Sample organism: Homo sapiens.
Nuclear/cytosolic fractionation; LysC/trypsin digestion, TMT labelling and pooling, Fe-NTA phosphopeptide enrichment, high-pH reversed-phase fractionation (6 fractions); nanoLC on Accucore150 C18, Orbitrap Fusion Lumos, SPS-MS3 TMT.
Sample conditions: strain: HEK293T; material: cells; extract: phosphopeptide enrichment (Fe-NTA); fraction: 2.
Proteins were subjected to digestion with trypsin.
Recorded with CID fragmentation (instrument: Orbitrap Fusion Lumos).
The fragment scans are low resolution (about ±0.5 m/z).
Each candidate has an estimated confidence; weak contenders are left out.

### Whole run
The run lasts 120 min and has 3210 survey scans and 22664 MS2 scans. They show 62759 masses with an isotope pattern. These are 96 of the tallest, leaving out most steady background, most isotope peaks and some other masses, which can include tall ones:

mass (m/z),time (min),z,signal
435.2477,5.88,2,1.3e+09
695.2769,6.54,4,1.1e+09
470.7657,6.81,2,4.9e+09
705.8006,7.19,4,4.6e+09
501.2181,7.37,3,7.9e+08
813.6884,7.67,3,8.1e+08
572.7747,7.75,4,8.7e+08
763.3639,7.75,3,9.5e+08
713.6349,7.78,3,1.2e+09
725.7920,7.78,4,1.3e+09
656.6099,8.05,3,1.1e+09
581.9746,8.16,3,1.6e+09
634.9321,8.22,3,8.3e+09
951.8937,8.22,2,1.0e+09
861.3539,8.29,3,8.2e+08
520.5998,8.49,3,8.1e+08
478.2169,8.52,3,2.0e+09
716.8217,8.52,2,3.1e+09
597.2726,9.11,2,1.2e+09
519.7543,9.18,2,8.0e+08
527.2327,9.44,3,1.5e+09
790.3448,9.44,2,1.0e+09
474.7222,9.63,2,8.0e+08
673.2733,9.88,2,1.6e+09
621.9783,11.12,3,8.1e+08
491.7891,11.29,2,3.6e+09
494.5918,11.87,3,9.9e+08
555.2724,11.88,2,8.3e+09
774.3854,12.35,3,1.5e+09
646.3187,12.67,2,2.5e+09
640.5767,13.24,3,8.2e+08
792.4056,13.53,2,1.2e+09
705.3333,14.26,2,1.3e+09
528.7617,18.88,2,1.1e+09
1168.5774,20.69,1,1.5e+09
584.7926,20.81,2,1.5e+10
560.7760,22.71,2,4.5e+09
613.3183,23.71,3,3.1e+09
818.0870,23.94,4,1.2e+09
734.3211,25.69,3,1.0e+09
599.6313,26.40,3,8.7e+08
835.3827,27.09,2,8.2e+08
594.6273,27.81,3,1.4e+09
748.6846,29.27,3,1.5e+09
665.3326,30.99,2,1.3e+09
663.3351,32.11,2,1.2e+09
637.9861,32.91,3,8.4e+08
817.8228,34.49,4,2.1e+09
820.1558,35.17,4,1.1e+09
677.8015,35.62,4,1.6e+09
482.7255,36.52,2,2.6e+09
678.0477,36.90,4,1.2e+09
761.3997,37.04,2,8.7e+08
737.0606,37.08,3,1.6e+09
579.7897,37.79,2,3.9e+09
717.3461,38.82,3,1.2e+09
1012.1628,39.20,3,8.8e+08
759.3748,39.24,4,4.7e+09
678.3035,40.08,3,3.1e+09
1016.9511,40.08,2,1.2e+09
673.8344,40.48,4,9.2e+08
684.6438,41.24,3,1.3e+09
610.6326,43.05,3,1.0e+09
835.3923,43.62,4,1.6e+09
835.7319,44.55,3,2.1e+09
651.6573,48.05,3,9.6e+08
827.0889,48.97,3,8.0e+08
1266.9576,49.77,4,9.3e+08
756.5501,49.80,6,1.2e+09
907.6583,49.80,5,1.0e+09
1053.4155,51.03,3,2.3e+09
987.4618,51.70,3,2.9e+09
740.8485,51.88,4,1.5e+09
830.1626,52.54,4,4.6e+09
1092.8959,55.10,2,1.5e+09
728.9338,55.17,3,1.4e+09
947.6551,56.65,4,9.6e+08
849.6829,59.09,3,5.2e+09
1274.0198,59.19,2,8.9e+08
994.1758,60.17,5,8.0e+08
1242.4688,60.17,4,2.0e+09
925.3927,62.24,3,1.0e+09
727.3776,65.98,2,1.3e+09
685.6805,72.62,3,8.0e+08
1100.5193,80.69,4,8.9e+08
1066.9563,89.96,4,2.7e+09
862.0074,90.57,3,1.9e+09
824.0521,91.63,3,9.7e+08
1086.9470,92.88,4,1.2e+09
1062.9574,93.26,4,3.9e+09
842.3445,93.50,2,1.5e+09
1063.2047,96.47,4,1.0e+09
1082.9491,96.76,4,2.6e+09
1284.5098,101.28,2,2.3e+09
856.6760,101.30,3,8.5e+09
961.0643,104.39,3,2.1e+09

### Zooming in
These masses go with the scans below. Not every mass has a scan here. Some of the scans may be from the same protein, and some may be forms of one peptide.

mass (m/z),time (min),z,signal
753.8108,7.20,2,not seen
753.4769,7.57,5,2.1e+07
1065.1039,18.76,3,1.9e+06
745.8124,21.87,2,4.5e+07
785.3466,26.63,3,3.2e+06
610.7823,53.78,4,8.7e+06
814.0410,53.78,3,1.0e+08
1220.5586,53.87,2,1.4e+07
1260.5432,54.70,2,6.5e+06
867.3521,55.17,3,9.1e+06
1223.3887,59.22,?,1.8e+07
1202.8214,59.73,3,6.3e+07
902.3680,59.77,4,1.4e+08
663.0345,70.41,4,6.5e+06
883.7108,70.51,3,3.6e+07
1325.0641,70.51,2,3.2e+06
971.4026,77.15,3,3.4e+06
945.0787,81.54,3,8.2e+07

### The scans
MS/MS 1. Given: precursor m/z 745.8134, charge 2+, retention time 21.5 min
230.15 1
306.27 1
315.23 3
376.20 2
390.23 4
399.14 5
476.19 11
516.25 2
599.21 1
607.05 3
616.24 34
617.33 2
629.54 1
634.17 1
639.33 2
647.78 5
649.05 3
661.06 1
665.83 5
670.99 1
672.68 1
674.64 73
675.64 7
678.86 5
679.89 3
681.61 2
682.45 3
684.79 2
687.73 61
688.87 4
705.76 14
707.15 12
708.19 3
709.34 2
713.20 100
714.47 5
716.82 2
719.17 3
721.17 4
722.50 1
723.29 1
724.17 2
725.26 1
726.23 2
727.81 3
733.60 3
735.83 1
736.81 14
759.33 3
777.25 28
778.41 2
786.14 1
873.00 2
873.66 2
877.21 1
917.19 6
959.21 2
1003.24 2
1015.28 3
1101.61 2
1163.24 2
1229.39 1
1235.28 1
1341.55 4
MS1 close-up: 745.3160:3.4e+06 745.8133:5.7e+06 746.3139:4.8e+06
Likeliest peptide: [TMT6plex]-MDMTS[Phospho]PEQSR (prob. 98%)
Matched peaks: 390.23 [y(3)] | 476.19 [b(2)] | 607.05 [b(3)] | 616.24 [y(5)] | 617.33 [y(5) iso1] | 736.81 [precursor-H2O^2] | 777.25 [b(5)-H3PO4] | 778.41 [b(5)-H3PO4 iso1] | 917.19 [y(8)-H3PO4] | 1003.24 [b(7)-H3PO4] | 1015.28 [y(8)]

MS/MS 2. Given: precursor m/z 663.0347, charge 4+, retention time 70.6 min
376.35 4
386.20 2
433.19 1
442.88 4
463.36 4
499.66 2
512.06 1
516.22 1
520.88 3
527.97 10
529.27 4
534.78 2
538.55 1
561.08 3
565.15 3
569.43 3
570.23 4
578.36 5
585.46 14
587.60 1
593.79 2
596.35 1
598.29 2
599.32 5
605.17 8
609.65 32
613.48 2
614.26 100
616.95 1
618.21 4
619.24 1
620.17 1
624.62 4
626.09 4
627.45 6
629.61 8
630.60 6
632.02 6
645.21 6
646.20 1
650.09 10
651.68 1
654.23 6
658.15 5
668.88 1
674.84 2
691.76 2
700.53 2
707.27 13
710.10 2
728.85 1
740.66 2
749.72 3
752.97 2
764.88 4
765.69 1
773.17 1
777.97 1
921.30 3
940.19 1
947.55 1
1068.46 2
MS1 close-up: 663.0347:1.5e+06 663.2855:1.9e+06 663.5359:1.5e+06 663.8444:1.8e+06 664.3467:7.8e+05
Likeliest peptide: [TMT6plex]-IGEEDS[Phospho]T[Phospho]DDEDGLLEEHK[TMT6plex] (prob. 99%)
Matched peaks: 376.35 [y(1)] | 442.88 [y(5)^2] | 527.97 [y(7)^2] | 529.27 [b(3)] | 585.46 [y(8)^2] | 627.45 [b(9)-H3PO4^2] | 650.09 [y(9)^2] | 707.27 [y(10)^2] | 764.88 [y(11)^2]

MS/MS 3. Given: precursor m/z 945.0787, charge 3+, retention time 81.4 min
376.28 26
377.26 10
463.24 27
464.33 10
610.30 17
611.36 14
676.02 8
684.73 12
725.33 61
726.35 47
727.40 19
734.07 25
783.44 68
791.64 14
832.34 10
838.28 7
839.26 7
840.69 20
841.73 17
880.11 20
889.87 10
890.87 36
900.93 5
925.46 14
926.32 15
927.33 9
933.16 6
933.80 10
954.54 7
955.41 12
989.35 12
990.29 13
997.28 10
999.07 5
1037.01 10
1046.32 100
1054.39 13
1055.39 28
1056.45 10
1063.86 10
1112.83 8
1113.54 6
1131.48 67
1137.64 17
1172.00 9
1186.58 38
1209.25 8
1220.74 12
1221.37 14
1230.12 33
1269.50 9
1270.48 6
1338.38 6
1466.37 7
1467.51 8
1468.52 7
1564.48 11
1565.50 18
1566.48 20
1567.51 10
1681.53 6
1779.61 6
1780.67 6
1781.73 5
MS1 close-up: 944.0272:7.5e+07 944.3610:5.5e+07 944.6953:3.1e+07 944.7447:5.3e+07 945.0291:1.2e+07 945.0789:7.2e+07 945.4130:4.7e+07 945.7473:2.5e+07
Likeliest peptide: [TMT6plex]-GQES[Phospho]SS[Phospho]DQ[Deamidated]EQVDVESIDFSK[TMT6plex] (prob. 45%); alternatively [TMT6plex]-GQ[Deamidated]ES[Phospho]SS[Phospho]DQEQVDVESIDFSK[TMT6plex] (prob. 35%); alternatively other (prob. 20%)
Matched peaks, taking the likeliest candidate: 376.28 [y(1)] | 463.24 [y(2)] | 464.33 [y(2) iso1] | 610.30 [y(3)] | 684.73 [b(10)-H3PO4^2 or y(10)^2] | 725.33 [y(4)] | 734.07 [b(10)^2 or b(11)-H3PO4^2] | 783.44 [b(11)^2] | 791.64 [b(12)-H3PO4^2] | 838.28 [y(5)] | 840.69 [b(12)^2] | 925.46 [y(6)] | 989.35 [b(15)-H2O^2] | 1046.32 [b(16)-H2O^2] | 1054.39 [y(7)] | 1055.39 [b(16)^2] | 1063.86 [b(17)-H3PO4^2] | 1112.83 [b(17)^2] | 1209.25 [b(8)] | 1338.38 [b(9)] | 1466.37 [b(10)] | 1467.51 [b(11)-H3PO4] | 1468.52 [b(11)-H3PO4 iso1] | 1565.50 [b(11)] | 1566.48 [b(11) iso1] | 1681.53 [b(13)-H3PO4] | 1779.61 [b(13)] | 1780.67 [b(13) iso1]

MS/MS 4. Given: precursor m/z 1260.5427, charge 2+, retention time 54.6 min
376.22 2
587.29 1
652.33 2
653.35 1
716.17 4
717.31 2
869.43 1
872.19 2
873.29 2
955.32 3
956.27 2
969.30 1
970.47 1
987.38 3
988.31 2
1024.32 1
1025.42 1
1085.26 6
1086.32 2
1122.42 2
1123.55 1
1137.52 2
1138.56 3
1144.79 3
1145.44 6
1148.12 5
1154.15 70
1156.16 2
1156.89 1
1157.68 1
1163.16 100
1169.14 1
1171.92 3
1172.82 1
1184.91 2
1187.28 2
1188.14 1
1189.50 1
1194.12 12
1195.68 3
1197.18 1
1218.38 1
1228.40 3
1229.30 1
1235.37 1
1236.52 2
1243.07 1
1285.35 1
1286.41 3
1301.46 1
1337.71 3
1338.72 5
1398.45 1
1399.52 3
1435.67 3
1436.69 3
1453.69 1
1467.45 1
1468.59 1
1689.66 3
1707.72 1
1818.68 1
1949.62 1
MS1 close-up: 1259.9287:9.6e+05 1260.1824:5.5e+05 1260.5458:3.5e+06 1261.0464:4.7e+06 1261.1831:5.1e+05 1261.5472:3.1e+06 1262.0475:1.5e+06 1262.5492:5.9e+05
Likeliest peptide: [TMT6plex]-DNQES[Phospho]SDAELS[Phospho]SSEYIK[TMT6plex] (prob. 40%); alternatively [TMT6plex]-DNQESS[Phospho]DAELS[Phospho]SSEYIK[TMT6plex] (prob. 30%); alternatively [TMT6plex]-DNQES[Phospho]SDAELSSS[Phospho]EYIK[TMT6plex] (prob. 5%); alternatively [TMT6plex]-DNQESS[Phospho]DAELSSS[Phospho]EYIK[TMT6plex] (prob. 5%); alternatively other (prob. 20%)
Too few site-determining ions to place the modification firmly.
Matched peaks, taking the likeliest candidate: 376.22 [y(1)] | 652.33 [y(3)] | 716.17 [b(4)] | 717.31 [b(4) iso1] | 872.19 [b(6)-H3PO4] | 955.32 [y(6)] | 956.27 [y(6) iso1] | 987.38 [b(7)-H3PO4] | 988.31 [b(7)-H3PO4 iso1] | 1085.26 [b(7)] | 1086.32 [b(7) iso1] | 1122.42 [y(7)] | 1123.55 [y(7) iso1] | 1137.52 [y(8)-H3PO4] | 1337.71 [y(10)-H3PO4] | 1435.67 [y(10)] | 1467.45 [b(11)-H3PO4]

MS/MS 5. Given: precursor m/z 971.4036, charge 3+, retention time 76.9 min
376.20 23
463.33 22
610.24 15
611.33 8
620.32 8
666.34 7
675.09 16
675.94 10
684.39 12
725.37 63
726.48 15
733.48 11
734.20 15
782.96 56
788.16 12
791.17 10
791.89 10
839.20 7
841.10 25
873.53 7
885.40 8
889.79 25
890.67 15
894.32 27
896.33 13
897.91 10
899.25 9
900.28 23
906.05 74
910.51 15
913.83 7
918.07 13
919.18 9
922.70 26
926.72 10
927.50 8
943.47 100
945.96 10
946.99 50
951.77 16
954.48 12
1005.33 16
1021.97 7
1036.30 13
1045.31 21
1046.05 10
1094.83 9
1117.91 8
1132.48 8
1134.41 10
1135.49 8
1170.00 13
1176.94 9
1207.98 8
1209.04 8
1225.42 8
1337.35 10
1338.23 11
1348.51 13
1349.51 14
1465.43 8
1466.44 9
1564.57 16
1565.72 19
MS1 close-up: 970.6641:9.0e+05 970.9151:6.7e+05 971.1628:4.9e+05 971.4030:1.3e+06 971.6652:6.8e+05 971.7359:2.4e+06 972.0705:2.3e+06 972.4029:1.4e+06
Likeliest peptide: [TMT6plex]-GQES[Phospho]SS[Phospho]DQEQVDVES[Phospho]IDFSK[TMT6plex] (prob. 35%); alternatively [TMT6plex]-GQESS[Phospho]S[Phospho]DQEQVDVES[Phospho]IDFSK[TMT6plex] (prob. 30%); alternatively [TMT6plex]-GQES[Phospho]S[Phospho]SDQEQVDVES[Phospho]IDFSK[TMT6plex] (prob. 30%)
Too few site-determining ions to place the modification firmly.
Matched peaks, taking the likeliest candidate: 376.20 [y(1)] | 463.33 [y(2)] | 610.24 [y(3)] | 684.39 [b(10)-H3PO4^2] | 725.37 [y(4)] | 726.48 [y(4) iso1] | 733.48 [b(10)^2] | 734.20 [b(11)-H3PO4^2] | 782.96 [b(11)^2] | 788.16 [y(11)^2] | 791.17 [b(12)-H3PO4^2] | 841.10 [b(13)-H3PO4^2] | 889.79 [b(13)^2] | 954.48 [b(14)^2] | 1005.33 [y(6)] | 1045.31 [b(16)-H3PO4^2] | 1094.83 [b(16)^2] | 1134.41 [y(7)] | 1225.42 [b(18)^2] | 1337.35 [b(9)] | 1348.51 [y(9)] | 1465.43 [b(10)] | 1466.44 [b(11)-H3PO4] | 1564.57 [b(11)] | 1565.72 [b(11) iso1]

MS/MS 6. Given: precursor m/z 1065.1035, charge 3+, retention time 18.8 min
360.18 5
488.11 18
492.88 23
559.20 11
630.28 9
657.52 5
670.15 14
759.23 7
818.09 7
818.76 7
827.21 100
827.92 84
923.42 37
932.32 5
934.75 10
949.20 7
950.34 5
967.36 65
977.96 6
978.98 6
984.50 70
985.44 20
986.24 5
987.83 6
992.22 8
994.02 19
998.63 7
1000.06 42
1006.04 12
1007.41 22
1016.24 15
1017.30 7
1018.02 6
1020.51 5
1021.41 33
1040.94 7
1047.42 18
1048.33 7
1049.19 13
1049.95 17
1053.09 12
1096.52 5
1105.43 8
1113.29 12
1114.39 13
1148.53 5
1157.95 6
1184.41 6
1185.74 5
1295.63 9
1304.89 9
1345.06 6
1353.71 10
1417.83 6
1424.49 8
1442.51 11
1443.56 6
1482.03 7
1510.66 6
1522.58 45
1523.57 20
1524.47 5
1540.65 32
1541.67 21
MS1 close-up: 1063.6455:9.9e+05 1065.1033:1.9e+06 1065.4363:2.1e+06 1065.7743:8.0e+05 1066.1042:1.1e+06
Likeliest peptide: [Acetyl]-TTES[Phospho]GS[Phospho]DSESK[TMT6plex]PDQEAEPQEAAGAQGR (prob. 25%); alternatively [Acetyl]-T[Phospho]TESGS[Phospho]DSESK[TMT6plex]PDQEAEPQEAAGAQGR (prob. 10%); alternatively [Acetyl]-TT[Phospho]ESGS[Phospho]DSESK[TMT6plex]PDQEAEPQEAAGAQGR (prob. 10%); alternatively [Acetyl]-T[Phospho]TES[Phospho]GSDSESK[TMT6plex]PDQEAEPQEAAGAQGR (prob. 10%); alternatively other (prob. 45%)
Too few site-determining ions to place the modification firmly.
Matched peaks, taking the likeliest candidate: 360.18 [y(3)] | 488.11 [y(5)] | 492.88 [y(10)^2] | 559.20 [y(6)] | 630.28 [y(7)] | 657.52 [y(13)^2] | 759.23 [y(8)] | 827.21 [y(16)^2] | 949.20 [b(8)-H2O] | 950.34 [b(8)-H2O iso1] | 967.36 [b(8)] | 984.50 [y(10)] | 985.44 [y(10) iso1] | 992.22 [b(16)-H3PO4^2] | 1006.04 [y(17)^2] | 1049.95 [y(18)^2] | 1114.39 [y(19)^2] | 1148.53 [y(20)-H2O^2] | 1184.41 [y(12)] | 1295.63 [y(13)-H2O] | 1304.89 [b(22)-H3PO4^2] | 1353.71 [b(22)^2] | 1417.83 [b(24)^2] | 1442.51 [b(11)-H3PO4] | 1443.56 [b(11)-H3PO4 iso1] | 1522.58 [b(11)-H2O] | 1540.65 [b(11)] | 1541.67 [b(11) iso1]

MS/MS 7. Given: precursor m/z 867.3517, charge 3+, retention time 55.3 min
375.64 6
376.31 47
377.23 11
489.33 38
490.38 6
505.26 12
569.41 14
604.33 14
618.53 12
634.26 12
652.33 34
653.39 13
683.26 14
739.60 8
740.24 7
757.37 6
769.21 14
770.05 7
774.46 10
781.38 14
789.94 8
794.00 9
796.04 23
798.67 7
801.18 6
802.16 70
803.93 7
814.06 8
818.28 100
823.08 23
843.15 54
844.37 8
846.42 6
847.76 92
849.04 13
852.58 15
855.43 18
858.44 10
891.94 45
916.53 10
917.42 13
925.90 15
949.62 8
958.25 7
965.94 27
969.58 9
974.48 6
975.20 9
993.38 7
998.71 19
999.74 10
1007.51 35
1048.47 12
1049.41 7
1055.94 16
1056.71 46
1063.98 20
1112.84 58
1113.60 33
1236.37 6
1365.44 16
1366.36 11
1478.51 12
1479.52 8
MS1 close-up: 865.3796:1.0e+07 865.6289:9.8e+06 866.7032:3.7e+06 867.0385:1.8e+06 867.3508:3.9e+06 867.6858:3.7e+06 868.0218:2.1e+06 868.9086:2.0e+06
Likeliest peptide: [TMT6plex]-DNQES[Phospho]S[Phospho]DAELS[Phospho]SSEYIK[TMT6plex] (prob. 65%); alternatively [TMT6plex]-DNQES[Phospho]S[Phospho]DAELSS[Phospho]SEYIK[TMT6plex] (prob. 10%); alternatively [TMT6plex]-DNQES[Phospho]S[Phospho]DAELSSS[Phospho]EYIK[TMT6plex] (prob. 10%); alternatively other (prob. 15%)
Too few site-determining ions to place the modification firmly.
Matched peaks, taking the likeliest candidate: 376.31 [y(1)] | 377.23 [y(1) iso1] | 489.33 [y(2)] | 490.38 [y(2) iso1] | 569.41 [y(8)-H3PO4^2 or b(3)-H2O] | 618.53 [y(8)^2] | 652.33 [y(3)] | 653.39 [y(3) iso1] | 683.26 [b(9)^2 or y(9)^2] | 739.60 [b(10)^2] | 774.46 [b(11)-H3PO4^2] | 781.38 [y(4)] | 818.28 [b(12)-H3PO4^2] | 823.08 [b(11)^2] | 925.90 [b(14)-H3PO4^2] | 958.25 [y(14)-H3PO4^2] | 965.94 [b(14)-H2O^2] | 975.20 [b(14)^2] | 1007.51 [y(14)^2 or b(15)-H3PO4^2] | 1056.71 [b(15)^2] | 1063.98 [b(16)-H3PO4^2] | 1112.84 [b(16)^2] | 1236.37 [b(8)] | 1365.44 [b(9)] | 1366.36 [b(9) iso1] | 1478.51 [b(10)] | 1479.52 [b(10) iso1]

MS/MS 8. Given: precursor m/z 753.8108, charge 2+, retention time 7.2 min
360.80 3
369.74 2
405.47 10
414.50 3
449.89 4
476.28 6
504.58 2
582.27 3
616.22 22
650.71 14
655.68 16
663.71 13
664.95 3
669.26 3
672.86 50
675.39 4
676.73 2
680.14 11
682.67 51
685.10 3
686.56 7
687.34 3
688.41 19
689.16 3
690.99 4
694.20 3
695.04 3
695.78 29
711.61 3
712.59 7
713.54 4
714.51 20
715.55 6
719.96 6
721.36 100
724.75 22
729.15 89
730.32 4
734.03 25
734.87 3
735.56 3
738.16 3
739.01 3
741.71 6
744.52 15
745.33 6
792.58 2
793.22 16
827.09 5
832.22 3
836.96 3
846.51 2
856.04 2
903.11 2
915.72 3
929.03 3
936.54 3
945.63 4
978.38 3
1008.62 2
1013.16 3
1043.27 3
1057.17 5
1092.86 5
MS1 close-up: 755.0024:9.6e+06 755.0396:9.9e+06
Likeliest peptide: [TMT6plex]-MDM[Oxidation]TS[Phospho]PEQSR (prob. 80%); alternatively other (prob. 20%)
Matched peaks: 476.28 [b(2)] | 616.22 [y(5)] | 793.22 [b(5)-H3PO4]

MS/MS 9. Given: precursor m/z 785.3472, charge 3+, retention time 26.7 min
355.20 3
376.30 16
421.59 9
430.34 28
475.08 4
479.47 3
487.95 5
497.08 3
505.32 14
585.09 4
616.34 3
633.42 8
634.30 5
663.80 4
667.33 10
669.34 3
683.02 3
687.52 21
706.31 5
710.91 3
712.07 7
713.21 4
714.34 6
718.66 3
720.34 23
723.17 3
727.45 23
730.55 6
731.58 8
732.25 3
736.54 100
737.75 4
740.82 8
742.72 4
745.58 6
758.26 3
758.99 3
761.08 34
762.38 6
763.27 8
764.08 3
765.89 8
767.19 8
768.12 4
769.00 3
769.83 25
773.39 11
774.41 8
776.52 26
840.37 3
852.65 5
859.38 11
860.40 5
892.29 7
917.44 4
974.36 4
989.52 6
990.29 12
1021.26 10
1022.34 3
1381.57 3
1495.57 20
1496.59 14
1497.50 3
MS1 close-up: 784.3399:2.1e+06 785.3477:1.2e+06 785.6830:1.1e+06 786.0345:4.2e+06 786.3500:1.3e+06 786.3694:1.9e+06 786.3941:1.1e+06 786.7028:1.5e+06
Likeliest peptide: [TMT6plex]-PST[Phospho]PAEEDEDDPEQEK[TMT6plex] (prob. 65%); alternatively [TMT6plex]-PS[Phospho]TPAEEDEDDPEQEK[TMT6plex] (prob. 35%)
Too few site-determining ions to place the modification firmly.
Matched peaks, taking the likeliest candidate: 376.30 [y(1)] | 430.34 [y(5)^2] | 487.95 [y(6)^2] | 505.32 [y(2)] | 616.34 [y(3)-NH3] | 633.42 [y(3)] | 667.33 [y(9)^2] | 731.58 [y(10)^2] | 762.38 [y(4)] | 763.27 [b(5)] | 764.08 [b(5) iso1] | 859.38 [y(5)] | 860.40 [y(5) iso1] | 892.29 [b(6)] | 974.36 [y(6)] | 990.29 [b(15)^2] | 1495.57 [b(11)] | 1496.59 [b(11) iso1]

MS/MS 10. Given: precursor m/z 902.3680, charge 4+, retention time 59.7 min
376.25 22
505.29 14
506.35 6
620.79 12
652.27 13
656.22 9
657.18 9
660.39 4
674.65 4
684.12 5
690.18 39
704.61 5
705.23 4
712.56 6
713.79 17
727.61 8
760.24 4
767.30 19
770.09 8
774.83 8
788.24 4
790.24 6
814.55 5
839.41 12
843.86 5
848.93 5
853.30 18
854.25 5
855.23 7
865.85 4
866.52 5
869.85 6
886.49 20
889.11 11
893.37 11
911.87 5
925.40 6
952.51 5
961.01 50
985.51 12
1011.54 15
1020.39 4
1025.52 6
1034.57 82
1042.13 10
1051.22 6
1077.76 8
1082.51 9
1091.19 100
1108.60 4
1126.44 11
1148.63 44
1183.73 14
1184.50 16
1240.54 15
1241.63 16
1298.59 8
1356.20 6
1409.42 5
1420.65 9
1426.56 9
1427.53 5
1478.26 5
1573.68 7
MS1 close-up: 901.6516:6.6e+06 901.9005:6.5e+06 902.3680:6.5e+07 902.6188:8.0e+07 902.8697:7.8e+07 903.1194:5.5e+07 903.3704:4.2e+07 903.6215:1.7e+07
Likeliest peptide: [TMT6plex]-SQLDDHPES[Phospho]DDEENFIDANDDEDM[Oxidation]EK[TMT6plex] (prob. 98%)
Matched peaks: 376.25 [y(1)] | 505.29 [y(2)] | 620.79 [y(8)^2] | 652.27 [y(3)] | 656.22 [y(9)^2] | 713.79 [y(10)^2] | 767.30 [y(4)] | 774.83 [b(11)^2] | 788.24 [b(5)] | 790.24 [b(12)-H3PO4^2] | 839.41 [b(12)^2] | 843.86 [y(12)^2] | 911.87 [b(14)-H3PO4^2] | 925.40 [b(6)] | 961.01 [b(14)^2] | 985.51 [b(15)-H3PO4^2] | 1011.54 [y(6)] | 1025.52 [b(15)-H2O^2] | 1034.57 [b(15)^2] | 1042.13 [b(16)-H3PO4^2] | 1091.19 [b(16)^2] | 1126.44 [y(7)] | 1148.63 [b(17)^2] | 1183.73 [b(18)^2] | 1240.54 [y(8)] | 1298.59 [b(20)^2] | 1356.20 [b(21)^2] | 1420.65 [b(22)^2] | 1426.56 [y(10)] | 1427.53 [y(10) iso1] | 1478.26 [b(23)^2]

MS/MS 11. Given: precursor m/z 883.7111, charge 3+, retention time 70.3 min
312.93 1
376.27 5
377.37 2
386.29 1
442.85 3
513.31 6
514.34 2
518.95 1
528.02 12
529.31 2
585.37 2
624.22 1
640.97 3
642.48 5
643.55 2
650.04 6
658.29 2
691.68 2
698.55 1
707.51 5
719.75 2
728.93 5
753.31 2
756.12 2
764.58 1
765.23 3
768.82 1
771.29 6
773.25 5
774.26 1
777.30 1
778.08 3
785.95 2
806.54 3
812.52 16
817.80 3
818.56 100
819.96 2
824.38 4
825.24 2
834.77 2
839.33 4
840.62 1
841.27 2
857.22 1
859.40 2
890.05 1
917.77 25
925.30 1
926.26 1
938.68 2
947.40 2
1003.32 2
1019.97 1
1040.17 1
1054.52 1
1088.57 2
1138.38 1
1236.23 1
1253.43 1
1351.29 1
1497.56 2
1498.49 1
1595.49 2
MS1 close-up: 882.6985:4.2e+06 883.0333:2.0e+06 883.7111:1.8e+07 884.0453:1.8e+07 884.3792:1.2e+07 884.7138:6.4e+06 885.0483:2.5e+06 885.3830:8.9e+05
Same neutral mass as scan 2, in a different charge state and at about the same time. Shared peaks include that scan's y(1), y(5)^2, y(7)^2, y(8)^2, y(9)^2, y(10)^2 and y(11)^2.
Likeliest peptide: [TMT6plex]-IGEEDS[Phospho]T[Phospho]DDEDGLLEEHK[TMT6plex] (prob. 99%)
Matched peaks: 376.27 [y(1)] | 442.85 [y(5)^2] | 513.31 [y(2)] | 514.34 [y(2) iso1] | 528.02 [y(7)^2] | 585.37 [y(8)^2] | 640.97 [y(9)-H2O^2] | 642.48 [y(3)] | 643.55 [y(3) iso1] | 650.04 [y(9)^2] | 691.68 [b(10)-H3PO4^2] | 707.51 [y(10)^2] | 765.23 [y(11)^2] | 771.29 [y(4)] | 773.25 [b(5)] | 774.26 [b(5) iso1] | 778.08 [b(12)-H3PO4^2] | 806.54 [y(12)-H3PO4^2] | 817.80 [b(12)-H2O^2] | 818.56 [b(12)-NH3^2] | 834.77 [b(13)-H3PO4^2] | 1253.43 [b(9)-H3PO4] | 1497.56 [b(11)-H3PO4] | 1498.49 [b(11)-H3PO4 iso1]

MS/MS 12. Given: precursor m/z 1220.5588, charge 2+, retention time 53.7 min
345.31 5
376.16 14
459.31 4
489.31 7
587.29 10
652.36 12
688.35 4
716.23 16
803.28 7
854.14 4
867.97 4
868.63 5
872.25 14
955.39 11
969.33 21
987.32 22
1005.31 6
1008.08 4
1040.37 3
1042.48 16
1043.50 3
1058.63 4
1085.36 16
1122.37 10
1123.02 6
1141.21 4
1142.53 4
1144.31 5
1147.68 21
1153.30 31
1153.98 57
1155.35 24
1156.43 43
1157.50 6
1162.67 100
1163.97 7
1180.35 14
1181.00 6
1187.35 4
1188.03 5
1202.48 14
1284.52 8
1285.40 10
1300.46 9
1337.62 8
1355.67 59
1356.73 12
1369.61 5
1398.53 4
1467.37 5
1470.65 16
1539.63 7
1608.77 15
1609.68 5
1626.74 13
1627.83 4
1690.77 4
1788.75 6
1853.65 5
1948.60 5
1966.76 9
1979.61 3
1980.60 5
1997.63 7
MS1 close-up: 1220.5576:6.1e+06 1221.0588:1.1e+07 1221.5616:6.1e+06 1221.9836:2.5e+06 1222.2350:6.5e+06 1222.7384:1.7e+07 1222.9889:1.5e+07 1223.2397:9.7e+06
Likeliest peptide: [TMT6plex]-DNQESS[Phospho]DAELSSSEYIK[TMT6plex] (prob. 90%); alternatively [TMT6plex]-DNQES[Phospho]SDAELSSSEYIK[TMT6plex] (prob. 10%)
Too few site-determining ions to place the modification firmly.
Matched peaks, taking the likeliest candidate: 345.31 [b(1)] | 376.16 [y(1)] | 459.31 [b(2)] | 489.31 [y(2)] | 587.29 [b(3)] | 652.36 [y(3)] | 688.35 [a(4)] | 716.23 [b(4)] | 803.28 [b(5)] | 872.25 [b(6)-H3PO4] | 955.39 [y(6)] | 987.32 [b(7)-H3PO4] | 1042.48 [y(7)] | 1043.50 [y(7) iso1] | 1085.36 [b(7)] | 1156.43 [b(8)] | 1157.50 [b(8) iso1] | 1187.35 [b(9)-H3PO4] | 1284.52 [y(9)] | 1285.40 [b(9)] | 1300.46 [b(10)-H3PO4] | 1337.62 [y(10)-H2O] | 1355.67 [y(10)] | 1356.73 [y(10) iso1] | 1398.53 [b(10)] | 1467.37 [b(11)-H2O] | 1470.65 [y(11)] | 1539.63 [y(12)-H3PO4] | 1626.74 [y(13)-H3PO4] | 1627.83 [y(13)-H3PO4 iso1] | 1690.77 [b(14)-H3PO4] | 1788.75 [b(14)] | 1853.65 [b(15)-H3PO4] | 1966.76 [b(16)-H3PO4]

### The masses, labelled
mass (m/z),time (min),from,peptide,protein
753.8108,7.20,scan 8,[TMT6plex]-MDM[Oxidation]TS[Phospho]PEQSR (uncertain),"CHAMP1, if the peptide is right"
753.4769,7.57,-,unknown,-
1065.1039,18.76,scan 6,[Acetyl]-TTES[Phospho]GS[Phospho]DSESK[TMT6plex]PDQEAEPQEAAGAQGR (only a guess),"EPB41L3, if the peptide is right"
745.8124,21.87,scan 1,[TMT6plex]-MDMTS[Phospho]PEQSR,CHAMP1
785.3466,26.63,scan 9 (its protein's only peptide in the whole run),[TMT6plex]-PST[Phospho]PAEEDEDDPEQEK[TMT6plex] (site uncertain),SETD1A (rests on one peptide)
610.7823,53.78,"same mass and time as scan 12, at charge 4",[TMT6plex]-DNQESS[Phospho]DAELSSSEYIK[TMT6plex] (site uncertain),CHAMP1
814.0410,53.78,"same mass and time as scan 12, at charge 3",[TMT6plex]-DNQESS[Phospho]DAELSSSEYIK[TMT6plex] (site uncertain),CHAMP1
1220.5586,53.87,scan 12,[TMT6plex]-DNQESS[Phospho]DAELSSSEYIK[TMT6plex] (site uncertain),CHAMP1
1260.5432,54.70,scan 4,[TMT6plex]-DNQES[Phospho]SDAELS[Phospho]SSEYIK[TMT6plex] (only a guess),"CHAMP1, if the peptide is right"
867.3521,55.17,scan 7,[TMT6plex]-DNQES[Phospho]S[Phospho]DAELS[Phospho]SSEYIK[TMT6plex] (site uncertain),CHAMP1
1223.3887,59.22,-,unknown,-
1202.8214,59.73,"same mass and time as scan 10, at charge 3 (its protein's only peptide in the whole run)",[TMT6plex]-SQLDDHPES[Phospho]DDEENFIDANDDEDM[Oxidation]EK[TMT6plex],CEBPZ (rests on one peptide)
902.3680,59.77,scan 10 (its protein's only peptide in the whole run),[TMT6plex]-SQLDDHPES[Phospho]DDEENFIDANDDEDM[Oxidation]EK[TMT6plex],CEBPZ (rests on one peptide)
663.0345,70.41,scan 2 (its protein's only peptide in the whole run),[TMT6plex]-IGEEDS[Phospho]T[Phospho]DDEDGLLEEHK[TMT6plex],SLF2 (rests on one peptide)
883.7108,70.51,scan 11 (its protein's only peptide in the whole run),[TMT6plex]-IGEEDS[Phospho]T[Phospho]DDEDGLLEEHK[TMT6plex],SLF2 (rests on one peptide)
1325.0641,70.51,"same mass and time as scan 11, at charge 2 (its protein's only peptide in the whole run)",[TMT6plex]-IGEEDS[Phospho]T[Phospho]DDEDGLLEEHK[TMT6plex],SLF2 (rests on one peptide)
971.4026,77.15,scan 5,[TMT6plex]-GQES[Phospho]SS[Phospho]DQEQVDVES[Phospho]IDFSK[TMT6plex] (site uncertain),CHAMP1
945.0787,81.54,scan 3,[TMT6plex]-GQES[Phospho]SS[Phospho]DQ[Deamidated]EQVDVESIDFSK[TMT6plex] (only a guess),"CHAMP1, if the peptide is right"

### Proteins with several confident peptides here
- Scans 1, 5, 7 and 12: 3 peptides of Chromosome alignment-maintaining phosphoprotein 1 (CHAMP1, Q96JM3). These scans cover residues 622-638, 648-667 and 671-680 of its 812 residues. Scans 3, 4 and 8 may belong here too.